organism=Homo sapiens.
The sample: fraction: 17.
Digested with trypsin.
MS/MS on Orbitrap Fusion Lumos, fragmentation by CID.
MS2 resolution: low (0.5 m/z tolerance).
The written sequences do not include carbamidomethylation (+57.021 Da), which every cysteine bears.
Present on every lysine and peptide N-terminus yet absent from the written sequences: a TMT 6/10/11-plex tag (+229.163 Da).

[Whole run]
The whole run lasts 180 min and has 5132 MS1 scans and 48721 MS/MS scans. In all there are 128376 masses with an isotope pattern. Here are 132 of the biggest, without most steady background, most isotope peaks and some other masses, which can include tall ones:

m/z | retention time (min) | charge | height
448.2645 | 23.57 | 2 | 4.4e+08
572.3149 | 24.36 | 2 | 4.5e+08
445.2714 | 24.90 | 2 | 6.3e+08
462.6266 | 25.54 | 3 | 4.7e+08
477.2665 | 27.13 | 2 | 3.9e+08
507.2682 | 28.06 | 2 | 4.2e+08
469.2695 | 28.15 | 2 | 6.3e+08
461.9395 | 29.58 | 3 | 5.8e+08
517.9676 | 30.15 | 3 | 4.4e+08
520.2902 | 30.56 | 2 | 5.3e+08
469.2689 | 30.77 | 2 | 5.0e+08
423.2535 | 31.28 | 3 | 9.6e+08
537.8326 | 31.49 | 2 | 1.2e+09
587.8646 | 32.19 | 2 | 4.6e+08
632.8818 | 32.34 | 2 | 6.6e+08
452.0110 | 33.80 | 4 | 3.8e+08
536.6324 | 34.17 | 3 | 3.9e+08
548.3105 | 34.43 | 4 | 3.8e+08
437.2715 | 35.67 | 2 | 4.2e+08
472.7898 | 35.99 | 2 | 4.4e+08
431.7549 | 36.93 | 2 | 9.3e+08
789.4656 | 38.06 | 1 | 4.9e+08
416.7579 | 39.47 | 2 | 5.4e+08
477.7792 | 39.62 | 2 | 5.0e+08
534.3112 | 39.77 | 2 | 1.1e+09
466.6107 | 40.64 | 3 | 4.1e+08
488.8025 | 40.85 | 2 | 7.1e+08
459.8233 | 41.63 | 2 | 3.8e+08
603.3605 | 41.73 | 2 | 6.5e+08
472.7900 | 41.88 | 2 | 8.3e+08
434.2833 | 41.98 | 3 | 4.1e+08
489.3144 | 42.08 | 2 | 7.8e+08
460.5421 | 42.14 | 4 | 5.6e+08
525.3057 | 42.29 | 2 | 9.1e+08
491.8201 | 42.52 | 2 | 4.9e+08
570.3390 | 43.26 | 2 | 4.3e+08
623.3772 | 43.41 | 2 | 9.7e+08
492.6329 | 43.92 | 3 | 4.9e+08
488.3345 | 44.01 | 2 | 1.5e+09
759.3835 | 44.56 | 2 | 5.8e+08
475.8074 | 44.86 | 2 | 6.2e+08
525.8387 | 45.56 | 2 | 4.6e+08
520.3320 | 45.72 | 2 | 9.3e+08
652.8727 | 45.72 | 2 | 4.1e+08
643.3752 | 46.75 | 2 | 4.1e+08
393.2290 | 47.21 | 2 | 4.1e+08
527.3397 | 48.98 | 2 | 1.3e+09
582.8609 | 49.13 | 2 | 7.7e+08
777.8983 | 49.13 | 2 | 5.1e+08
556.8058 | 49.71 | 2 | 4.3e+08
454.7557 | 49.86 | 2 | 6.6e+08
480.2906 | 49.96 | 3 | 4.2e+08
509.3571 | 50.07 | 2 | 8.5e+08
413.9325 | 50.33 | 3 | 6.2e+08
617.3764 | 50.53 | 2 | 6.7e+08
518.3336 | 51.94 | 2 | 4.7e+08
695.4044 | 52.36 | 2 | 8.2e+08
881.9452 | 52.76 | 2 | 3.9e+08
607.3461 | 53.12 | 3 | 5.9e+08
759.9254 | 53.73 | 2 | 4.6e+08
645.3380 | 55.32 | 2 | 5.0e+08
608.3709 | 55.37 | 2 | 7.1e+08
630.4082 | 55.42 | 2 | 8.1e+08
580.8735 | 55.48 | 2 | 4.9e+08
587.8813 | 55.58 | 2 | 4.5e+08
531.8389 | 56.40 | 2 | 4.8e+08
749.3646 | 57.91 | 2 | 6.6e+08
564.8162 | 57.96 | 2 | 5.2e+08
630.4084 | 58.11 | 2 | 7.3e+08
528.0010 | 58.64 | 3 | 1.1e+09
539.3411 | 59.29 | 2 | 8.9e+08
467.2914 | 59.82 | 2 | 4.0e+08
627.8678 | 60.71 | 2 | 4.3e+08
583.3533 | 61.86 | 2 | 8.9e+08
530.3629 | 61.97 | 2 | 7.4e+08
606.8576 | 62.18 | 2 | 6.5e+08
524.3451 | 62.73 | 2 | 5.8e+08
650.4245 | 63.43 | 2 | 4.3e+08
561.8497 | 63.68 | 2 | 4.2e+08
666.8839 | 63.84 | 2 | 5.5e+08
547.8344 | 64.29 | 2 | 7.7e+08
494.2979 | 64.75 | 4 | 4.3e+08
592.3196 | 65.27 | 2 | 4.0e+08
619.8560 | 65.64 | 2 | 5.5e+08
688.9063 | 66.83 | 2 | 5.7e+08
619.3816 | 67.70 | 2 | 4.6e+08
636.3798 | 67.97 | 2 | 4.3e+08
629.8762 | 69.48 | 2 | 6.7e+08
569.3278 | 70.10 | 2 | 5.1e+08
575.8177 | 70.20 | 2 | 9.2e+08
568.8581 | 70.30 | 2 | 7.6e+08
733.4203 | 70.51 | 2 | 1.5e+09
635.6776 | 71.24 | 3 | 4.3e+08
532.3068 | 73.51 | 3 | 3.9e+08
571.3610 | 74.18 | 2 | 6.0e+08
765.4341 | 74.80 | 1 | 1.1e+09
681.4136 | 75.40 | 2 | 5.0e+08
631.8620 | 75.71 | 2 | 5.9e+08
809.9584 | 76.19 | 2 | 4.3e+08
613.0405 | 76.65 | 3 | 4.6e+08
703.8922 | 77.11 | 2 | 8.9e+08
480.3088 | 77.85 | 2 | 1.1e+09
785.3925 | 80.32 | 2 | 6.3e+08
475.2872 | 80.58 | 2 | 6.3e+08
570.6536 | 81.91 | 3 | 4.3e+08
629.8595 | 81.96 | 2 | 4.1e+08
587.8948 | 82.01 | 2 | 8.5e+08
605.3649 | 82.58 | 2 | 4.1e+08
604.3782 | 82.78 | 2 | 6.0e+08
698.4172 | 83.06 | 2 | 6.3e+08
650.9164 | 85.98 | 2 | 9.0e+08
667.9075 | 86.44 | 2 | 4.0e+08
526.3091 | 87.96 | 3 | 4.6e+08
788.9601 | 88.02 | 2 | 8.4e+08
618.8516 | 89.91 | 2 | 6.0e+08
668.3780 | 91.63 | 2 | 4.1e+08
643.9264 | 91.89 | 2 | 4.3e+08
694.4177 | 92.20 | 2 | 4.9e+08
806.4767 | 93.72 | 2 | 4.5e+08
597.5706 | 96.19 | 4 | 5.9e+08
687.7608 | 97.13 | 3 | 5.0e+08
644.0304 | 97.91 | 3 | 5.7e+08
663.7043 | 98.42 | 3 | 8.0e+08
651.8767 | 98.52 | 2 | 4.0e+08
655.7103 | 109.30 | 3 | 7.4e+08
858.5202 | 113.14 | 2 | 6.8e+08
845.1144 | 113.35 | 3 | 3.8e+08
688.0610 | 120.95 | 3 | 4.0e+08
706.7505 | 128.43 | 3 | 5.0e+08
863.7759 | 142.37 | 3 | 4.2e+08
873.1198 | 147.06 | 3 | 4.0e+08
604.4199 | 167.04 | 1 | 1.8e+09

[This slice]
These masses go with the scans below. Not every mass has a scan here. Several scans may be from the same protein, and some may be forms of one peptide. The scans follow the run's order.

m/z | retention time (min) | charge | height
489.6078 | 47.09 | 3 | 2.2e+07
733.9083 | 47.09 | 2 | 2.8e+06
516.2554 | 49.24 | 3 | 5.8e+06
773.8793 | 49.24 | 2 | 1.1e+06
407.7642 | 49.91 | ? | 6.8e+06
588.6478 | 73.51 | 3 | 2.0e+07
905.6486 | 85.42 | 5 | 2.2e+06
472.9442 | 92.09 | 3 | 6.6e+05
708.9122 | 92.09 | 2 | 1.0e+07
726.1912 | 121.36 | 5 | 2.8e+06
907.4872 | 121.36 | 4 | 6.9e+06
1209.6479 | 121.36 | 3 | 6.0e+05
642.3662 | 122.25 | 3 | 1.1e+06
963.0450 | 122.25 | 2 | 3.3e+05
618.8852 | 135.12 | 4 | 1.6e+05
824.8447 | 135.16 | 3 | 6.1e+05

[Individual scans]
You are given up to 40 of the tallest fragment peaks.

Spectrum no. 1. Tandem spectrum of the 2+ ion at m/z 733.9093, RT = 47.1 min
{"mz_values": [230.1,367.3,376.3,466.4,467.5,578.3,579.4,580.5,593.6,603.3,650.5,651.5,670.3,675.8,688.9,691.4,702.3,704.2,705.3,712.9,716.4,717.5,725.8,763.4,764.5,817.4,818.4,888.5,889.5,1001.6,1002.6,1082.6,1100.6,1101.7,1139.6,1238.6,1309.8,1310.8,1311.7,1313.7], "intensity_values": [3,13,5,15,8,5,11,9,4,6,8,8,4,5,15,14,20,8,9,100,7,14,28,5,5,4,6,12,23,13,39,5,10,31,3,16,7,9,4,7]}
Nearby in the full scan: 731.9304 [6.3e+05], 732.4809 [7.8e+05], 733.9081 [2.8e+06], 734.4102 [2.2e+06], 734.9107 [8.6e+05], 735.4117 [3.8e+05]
Ions assigned: 603.3 is y6; 817.4 is y8 +LT; 888.5 is y9 +A; 1001.6 is y10 +L; 1100.6 is y11 +V; 367.3 is b1 +H; 466.4 is b2 +V; 579.4 is b3 +L; 650.5 is b4 +A; 763.4 is b5 +L; 1082.6 is y11-H2O; 725.8 is precursor-NH3²⁺
Putative peptide: HVLALTGCGPGR
Conf.: 0.99
Protein: Protein HGH1 homolog (HGH1, Q9BTY7)

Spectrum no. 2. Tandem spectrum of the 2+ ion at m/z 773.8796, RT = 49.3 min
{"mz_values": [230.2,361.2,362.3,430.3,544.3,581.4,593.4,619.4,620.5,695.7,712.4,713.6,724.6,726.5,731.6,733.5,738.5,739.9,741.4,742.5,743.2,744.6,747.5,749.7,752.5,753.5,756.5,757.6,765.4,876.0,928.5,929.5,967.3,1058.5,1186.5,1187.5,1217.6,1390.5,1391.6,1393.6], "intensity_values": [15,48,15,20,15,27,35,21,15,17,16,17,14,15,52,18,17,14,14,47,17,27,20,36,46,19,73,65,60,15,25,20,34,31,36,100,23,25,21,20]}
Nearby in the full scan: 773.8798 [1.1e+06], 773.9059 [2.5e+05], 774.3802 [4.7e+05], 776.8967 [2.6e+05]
Ions assigned: 361.2 is y2 +WR; 619.4 is y4 +EE; 581.4 is b3 +THL; 712.4 is b4 +M; 928.5 is b6 +SE; 1186.5 is b8 +EE; 362.3 is y2+i
Putative peptide: THLMSEEEWR
Conf.: 0.90
Protein: Cyclin-dependent kinases regulatory subunit 2 (CKS2, P33552)

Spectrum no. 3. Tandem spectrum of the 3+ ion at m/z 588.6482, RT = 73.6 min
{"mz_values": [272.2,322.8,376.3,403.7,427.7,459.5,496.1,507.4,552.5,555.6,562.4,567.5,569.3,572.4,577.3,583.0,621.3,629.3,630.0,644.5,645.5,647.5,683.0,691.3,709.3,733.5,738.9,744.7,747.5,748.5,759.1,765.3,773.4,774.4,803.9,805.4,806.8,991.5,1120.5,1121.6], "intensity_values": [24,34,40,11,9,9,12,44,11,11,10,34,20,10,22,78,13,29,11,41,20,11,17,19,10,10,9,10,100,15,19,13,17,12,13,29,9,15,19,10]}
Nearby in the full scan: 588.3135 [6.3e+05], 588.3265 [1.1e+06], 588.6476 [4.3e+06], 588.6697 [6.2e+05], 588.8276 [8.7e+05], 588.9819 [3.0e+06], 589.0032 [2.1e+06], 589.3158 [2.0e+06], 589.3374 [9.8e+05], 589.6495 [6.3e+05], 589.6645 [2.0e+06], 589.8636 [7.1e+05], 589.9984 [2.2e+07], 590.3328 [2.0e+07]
Ions assigned: 376.3 is y1 +K; 507.4 is y2 +M; 644.5 is y3 +H; 322.8 is y3²⁺; 773.4 is y4 +E; 577.3 is b3 +ALY; 691.3 is b4 +N; 805.4 is b5 +N; 403.7 is b5²⁺; 991.5 is b6 +W; 496.1 is b6²⁺; 1120.5 is b7 +E; 629.3 is b8²⁺ +H; 583.0 is precursor-H2O³⁺; 645.5 is y3+i; 1121.6 is b7+i
Putative peptide: ALYNNWEHMK
Conf.: 0.99
Protein: Mitochondrial import inner membrane translocase subunit Tim23 (TIMM23, O14925)

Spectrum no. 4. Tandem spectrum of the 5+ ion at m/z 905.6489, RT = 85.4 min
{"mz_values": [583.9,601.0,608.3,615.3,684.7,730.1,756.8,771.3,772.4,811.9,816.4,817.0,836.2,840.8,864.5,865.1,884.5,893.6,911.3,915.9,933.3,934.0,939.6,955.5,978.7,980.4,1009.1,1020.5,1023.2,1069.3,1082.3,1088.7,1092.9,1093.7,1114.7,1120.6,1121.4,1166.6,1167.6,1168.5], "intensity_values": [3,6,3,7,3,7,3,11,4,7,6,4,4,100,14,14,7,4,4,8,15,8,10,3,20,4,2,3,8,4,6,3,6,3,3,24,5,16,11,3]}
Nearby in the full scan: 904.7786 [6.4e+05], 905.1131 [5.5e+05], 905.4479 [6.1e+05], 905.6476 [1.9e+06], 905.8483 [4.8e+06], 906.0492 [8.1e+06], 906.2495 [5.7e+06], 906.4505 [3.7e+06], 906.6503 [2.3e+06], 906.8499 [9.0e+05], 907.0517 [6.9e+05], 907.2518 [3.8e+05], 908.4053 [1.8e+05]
Ions assigned: 608.3 is y4; 771.3 is y5 +Y; 884.5 is y6 +L; 955.5 is y7 +A; 1166.6 is y9 +PN; 1009.1 is y16²⁺; 933.3 is y21³⁺; 1023.2 is y24³⁺ +PGD; 615.3 is b4; 864.5 is b12²⁺; 1120.6 is b24³⁺; 772.4 is y5+i; 1167.6 is y9+i
Putative peptide: AAQDIKDEEPGDLGRPKPECEGYDPNALYCICR
Conf.: 0.90
Protein: Death-inducer obliterator 1 (DIDO1, Q9BTC0)

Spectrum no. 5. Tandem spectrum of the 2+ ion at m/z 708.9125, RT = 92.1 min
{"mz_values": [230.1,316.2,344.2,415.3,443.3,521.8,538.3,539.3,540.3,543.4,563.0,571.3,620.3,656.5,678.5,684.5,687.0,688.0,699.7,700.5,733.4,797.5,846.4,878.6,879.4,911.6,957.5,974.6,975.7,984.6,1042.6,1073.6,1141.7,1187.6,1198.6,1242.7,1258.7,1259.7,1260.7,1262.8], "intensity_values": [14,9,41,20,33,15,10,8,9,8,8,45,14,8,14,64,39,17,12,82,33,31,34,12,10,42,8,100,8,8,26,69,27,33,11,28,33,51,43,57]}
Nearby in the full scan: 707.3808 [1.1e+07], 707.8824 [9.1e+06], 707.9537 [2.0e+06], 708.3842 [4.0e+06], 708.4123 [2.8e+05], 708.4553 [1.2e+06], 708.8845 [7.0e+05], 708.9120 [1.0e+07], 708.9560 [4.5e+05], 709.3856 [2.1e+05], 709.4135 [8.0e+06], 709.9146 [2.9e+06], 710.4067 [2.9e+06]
Ions assigned: 620.3 is y5; 733.4 is y6 +L; 846.4 is y7 +I; 974.6 is y8 +Q; 1073.6 is y9 +V; 344.2 is b1 +N; 443.3 is b2 +V; 571.3 is b3 +Q; 684.5 is b4 +I; 797.5 is b5 +L; 911.6 is b6 +N; 1042.6 is b7 +M; 1141.7 is b8 +V; 1242.7 is b9 +T; 957.5 is y8-NH3; 316.2 is a1; 415.3 is a2; 543.4 is a3; 656.5 is a4; 699.7 is precursor-H2O²⁺; 975.7 is y8+i
Putative peptide: NVQILNMVTR
Conf.: 0.99
Protein: Mitochondrial import inner membrane translocase subunit Tim23 (TIMM23, O14925) (or a close relative)

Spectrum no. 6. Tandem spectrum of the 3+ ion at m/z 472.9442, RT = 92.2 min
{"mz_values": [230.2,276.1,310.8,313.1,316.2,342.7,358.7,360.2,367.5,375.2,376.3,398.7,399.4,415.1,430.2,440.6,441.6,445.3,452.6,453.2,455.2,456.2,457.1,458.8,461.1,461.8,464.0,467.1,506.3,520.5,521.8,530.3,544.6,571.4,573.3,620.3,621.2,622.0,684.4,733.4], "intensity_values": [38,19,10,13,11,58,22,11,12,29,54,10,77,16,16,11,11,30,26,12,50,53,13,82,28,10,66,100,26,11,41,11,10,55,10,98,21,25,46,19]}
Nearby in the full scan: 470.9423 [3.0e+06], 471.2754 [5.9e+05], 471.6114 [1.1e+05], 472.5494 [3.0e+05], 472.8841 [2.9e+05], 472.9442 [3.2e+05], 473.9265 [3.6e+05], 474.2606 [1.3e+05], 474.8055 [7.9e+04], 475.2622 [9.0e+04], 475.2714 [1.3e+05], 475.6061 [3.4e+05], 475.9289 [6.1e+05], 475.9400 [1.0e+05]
Same neutral mass as scan 5, in a different charge state and at about the same time. Recurring here: that scan's b4, y5 and y6.
Ions assigned: 276.1 is y2 +TR; 375.2 is y3 +V; 506.3 is y4 +M; 620.3 is y5 +N; 310.8 is y5²⁺; 733.4 is y6 +L; 367.5 is y6²⁺; 684.4 is b4; 399.4 is b5²⁺ +L; 456.2 is b6²⁺ +N; 521.8 is b7²⁺ +M; 622.0 is b9²⁺ +VT; 316.2 is a1; 571.4 is b8²⁺ or b3; 467.1 is precursor-H2O³⁺; 621.2 is y5+i
Putative peptide: NVQILNMVTR
Conf.: 0.99
Protein: Mitochondrial import inner membrane translocase subunit Tim23 (TIMM23, O14925) (or a close relative)

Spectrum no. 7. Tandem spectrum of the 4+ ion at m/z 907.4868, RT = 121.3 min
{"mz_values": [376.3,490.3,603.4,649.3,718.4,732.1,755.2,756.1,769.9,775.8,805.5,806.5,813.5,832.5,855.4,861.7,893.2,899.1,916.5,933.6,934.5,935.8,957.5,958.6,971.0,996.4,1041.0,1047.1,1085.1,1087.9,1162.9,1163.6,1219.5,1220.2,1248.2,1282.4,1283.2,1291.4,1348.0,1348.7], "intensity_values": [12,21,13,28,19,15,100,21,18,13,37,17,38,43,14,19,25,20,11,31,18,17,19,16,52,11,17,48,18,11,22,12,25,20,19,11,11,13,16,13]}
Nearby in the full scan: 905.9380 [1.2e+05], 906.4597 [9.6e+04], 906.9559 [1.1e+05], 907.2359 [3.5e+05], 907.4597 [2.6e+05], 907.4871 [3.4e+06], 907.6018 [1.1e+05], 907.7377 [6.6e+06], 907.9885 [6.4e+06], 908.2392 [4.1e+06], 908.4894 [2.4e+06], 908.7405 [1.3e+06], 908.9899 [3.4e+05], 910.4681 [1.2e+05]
Ions assigned: 376.3 is y1 +K; 490.3 is y2 +N; 603.4 is y3 +L; 718.4 is y4 +D; 805.5 is y5 +S; 933.6 is y6 +Q; 649.3 is b5; 957.5 is b9; 755.2 is b12²⁺ +PPK; 996.4 is b17²⁺; 1162.9 is b20²⁺ +DSM; 1219.5 is b21²⁺ +L; 1291.4 is b23²⁺ +GS; 1348.0 is b24²⁺ +L; 916.5 is y6-NH3; 1282.4 is b23-H2O²⁺; 806.5 is y5+i; 934.5 is y6+i
Putative peptide: TGSSSPPGGPPKPGSQLDSMLGSLQSDLNK
Conf.: 0.90
Protein: Paxillin (PXN, P49023)

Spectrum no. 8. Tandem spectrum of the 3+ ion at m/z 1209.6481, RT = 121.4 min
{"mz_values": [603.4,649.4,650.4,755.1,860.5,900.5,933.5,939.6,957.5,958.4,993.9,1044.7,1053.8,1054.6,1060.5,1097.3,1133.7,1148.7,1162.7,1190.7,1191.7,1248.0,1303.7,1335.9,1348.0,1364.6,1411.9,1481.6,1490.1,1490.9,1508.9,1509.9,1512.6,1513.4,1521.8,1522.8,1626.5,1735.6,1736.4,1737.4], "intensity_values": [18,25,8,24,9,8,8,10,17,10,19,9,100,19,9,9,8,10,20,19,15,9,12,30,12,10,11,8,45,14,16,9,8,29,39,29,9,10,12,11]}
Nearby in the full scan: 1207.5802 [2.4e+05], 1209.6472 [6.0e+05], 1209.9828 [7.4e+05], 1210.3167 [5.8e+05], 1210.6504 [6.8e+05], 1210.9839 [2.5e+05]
The same neutral mass as scan 7, in a different charge state and at about the same time. Recurring here: that scan's b5, b9, b12²⁺, b20²⁺, b24²⁺, y3 and y6.
Ions assigned: 603.4 is y3 +LNK; 933.5 is y6 +QSD; 1133.7 is y8 +SL; 1190.7 is y9 +G; 1303.7 is y10 +L; 1521.8 is y12 +SM; 1060.5 is y18²⁺; 1335.9 is y21²⁺ +PPK; 1364.6 is y22²⁺ +G; 1490.1 is y25²⁺ +PPG; 993.9 is y25³⁺; 649.4 is b5; 900.5 is b8 +PPG; 957.5 is b9 +G; 1508.9 is b12 +PPK; 755.1 is b12²⁺; 1053.8 is b18²⁺; 1097.3 is b19²⁺ +S; 1162.7 is b20²⁺ +M; 1248.0 is b22²⁺ +LG; 1348.0 is b24²⁺ +SL; 1411.9 is b25²⁺ +Q; 1512.6 is b27²⁺ +SD; 1626.5 is b29²⁺ +LN; 1481.6 is y25-NH3²⁺; 1490.9 is b12-H2O; 1044.7 is b18-H2O²⁺; 939.6 is y15²⁺ or b16²⁺; 650.4 is b5+i; 958.4 is b9+i; 1191.7 is y9+i; 1509.9 is b12+i; 1522.8 is y12+i
Putative peptide: TGSSSPPGGPPKPGSQLDSMLGSLQSDLNK
Conf.: 0.99
Protein: Paxillin (PXN, P49023)

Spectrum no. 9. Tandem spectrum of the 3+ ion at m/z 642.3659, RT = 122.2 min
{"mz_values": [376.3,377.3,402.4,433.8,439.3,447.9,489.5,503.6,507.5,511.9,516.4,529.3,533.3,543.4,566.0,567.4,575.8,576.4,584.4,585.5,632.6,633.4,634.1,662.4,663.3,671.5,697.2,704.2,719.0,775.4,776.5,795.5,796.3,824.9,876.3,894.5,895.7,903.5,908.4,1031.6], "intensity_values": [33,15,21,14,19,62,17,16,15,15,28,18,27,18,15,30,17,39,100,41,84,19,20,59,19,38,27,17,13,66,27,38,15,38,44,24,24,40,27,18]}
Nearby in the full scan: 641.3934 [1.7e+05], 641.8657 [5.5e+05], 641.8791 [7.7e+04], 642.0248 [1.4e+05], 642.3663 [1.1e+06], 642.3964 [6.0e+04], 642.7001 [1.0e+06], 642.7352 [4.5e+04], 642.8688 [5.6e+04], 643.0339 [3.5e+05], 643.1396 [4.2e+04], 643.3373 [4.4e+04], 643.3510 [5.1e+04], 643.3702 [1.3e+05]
Ions assigned: 402.4 is y3 +NLR; 533.3 is y4 +M; 662.4 is y5 +E; 775.4 is y6 +L; 903.5 is y7 +Q; 1031.6 is y8 +Q; 516.4 is y8²⁺; 566.0 is y9²⁺ +V; 671.5 is y11²⁺ +PN; 584.4 is b3 +QLI; 795.5 is b5 +PN; 894.5 is b6 +V; 511.9 is b7²⁺ +Q; 575.8 is b8²⁺ +Q; 632.6 is b9²⁺ +L; 697.2 is b10²⁺ +E; 876.3 is b13²⁺ +MNL; 719.0 is y12-H2O²⁺; 585.5 is b3+i; 663.3 is y5+i; 776.5 is y6+i; 796.3 is b5+i
Putative peptide: QLIPNVQQLEMNLR
Conf.: 0.99
Protein: Ras-related GTP-binding protein A (RRAGA, Q7L523) (or a close relative)

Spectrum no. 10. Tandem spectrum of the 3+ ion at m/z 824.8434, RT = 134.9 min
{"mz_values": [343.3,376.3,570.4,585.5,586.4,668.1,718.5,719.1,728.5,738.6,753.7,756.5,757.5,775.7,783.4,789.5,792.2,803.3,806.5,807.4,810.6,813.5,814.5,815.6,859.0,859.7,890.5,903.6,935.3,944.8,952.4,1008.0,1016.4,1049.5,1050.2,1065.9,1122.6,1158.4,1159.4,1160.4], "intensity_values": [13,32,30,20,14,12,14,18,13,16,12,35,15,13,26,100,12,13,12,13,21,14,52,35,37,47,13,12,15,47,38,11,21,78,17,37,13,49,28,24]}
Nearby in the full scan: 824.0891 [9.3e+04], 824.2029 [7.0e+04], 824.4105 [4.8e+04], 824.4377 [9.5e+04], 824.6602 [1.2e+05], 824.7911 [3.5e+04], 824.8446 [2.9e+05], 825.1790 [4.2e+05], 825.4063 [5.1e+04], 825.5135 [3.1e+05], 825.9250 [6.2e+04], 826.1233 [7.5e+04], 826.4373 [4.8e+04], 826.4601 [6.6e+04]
Ions assigned: 376.3 is y1 +K; 814.5 is y5; 668.1 is y7²⁺ +YK; 718.5 is y8²⁺ +T; 810.6 is y10²⁺ +AI; 859.0 is y11²⁺ +P; 952.4 is y12²⁺ +W; 1016.4 is y13²⁺ +Q; 1065.9 is y14²⁺ +V; 343.3 is b1 +I; 570.4 is b3 +VQ; 756.5 is b4 +W; 935.3 is b12²⁺; 1049.5 is b14²⁺ +LD; 728.5 is a4; 757.5 is b4+i; 815.6 is y5+i
Putative peptide: IVQWPAITYKPLLDK
Conf.: 0.99
Protein: Lysine-specific demethylase 3A (KDM3A, Q9Y4C1)

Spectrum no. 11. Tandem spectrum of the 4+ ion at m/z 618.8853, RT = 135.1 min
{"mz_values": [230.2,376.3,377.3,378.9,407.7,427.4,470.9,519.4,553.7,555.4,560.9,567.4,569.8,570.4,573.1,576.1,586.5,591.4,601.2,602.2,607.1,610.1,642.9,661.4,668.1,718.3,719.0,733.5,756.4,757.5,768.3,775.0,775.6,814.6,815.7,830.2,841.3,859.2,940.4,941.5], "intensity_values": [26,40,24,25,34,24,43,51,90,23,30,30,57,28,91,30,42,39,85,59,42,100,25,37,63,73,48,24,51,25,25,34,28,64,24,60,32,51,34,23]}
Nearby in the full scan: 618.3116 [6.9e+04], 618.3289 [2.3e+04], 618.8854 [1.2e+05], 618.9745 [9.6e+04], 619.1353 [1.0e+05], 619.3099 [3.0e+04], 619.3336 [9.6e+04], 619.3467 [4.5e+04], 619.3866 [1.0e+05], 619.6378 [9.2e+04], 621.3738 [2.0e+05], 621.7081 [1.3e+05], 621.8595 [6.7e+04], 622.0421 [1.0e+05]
The same neutral mass as scan 10, at another charge and at about the same time. The peaks in common include that scan's b3, b4, y1, y5, y7²⁺, y8²⁺ and y11²⁺.
Ions assigned: 376.3 is y1 +K; 814.6 is y5; 668.1 is y7²⁺ +YK; 718.3 is y8²⁺ +T; 775.0 is y9²⁺ +I; 859.2 is y11²⁺ +PA; 573.1 is y11³⁺; 570.4 is b3 +IVQ; 756.4 is b4 +W; 378.9 is b4²⁺; 427.4 is b5²⁺ +P; 519.4 is b7²⁺ +AI; 569.8 is b8²⁺ +T; 830.2 is b10²⁺ +YK; 560.9 is b8-H2O²⁺; 757.5 is b4+i; 815.7 is y5+i
Putative peptide: IVQWPAITYKPLLDK
Conf.: 0.99
Protein: Lysine-specific demethylase 3A (KDM3A, Q9Y4C1)

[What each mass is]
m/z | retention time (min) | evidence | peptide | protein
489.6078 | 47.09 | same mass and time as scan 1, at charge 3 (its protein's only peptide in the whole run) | HVLALTGCGPGR | HGH1 (rests on one peptide)
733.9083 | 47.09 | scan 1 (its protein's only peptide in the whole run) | HVLALTGCGPGR | HGH1 (rests on one peptide)
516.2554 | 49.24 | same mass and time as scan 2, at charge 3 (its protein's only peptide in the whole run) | THLMSEEEWR | CKS2 (rests on one peptide)
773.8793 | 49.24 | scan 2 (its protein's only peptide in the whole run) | THLMSEEEWR | CKS2 (rests on one peptide)
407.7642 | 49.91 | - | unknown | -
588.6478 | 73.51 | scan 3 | ALYNNWEHMK | TIMM23
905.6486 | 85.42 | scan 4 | AAQDIKDEEPGDLGRPKPECEGYDPNALYCICR | DIDO1
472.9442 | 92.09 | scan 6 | NVQILNMVTR | TIMM23 (or a close relative)
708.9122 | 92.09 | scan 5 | NVQILNMVTR | TIMM23 (or a close relative)
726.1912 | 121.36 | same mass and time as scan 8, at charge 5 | TGSSSPPGGPPKPGSQLDSMLGSLQSDLNK | PXN
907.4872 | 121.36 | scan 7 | TGSSSPPGGPPKPGSQLDSMLGSLQSDLNK | PXN
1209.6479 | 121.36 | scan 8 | TGSSSPPGGPPKPGSQLDSMLGSLQSDLNK | PXN
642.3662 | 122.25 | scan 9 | QLIPNVQQLEMNLR | RRAGA (or a close relative)
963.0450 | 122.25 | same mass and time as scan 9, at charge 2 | QLIPNVQQLEMNLR | RRAGA (or a close relative)
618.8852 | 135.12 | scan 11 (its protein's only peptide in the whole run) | IVQWPAITYKPLLDK | KDM3A (rests on one peptide)
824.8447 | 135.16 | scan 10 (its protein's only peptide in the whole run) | IVQWPAITYKPLLDK | KDM3A (rests on one peptide)

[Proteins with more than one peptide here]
- Scans 3, 5 and 6: 2 peptides of Mitochondrial import inner membrane translocase subunit Tim23 (TIMM23, O14925). These scans cover residues 113-122 and 192-201 of its 209 residues. 1 of the peptides could also come from a close relative.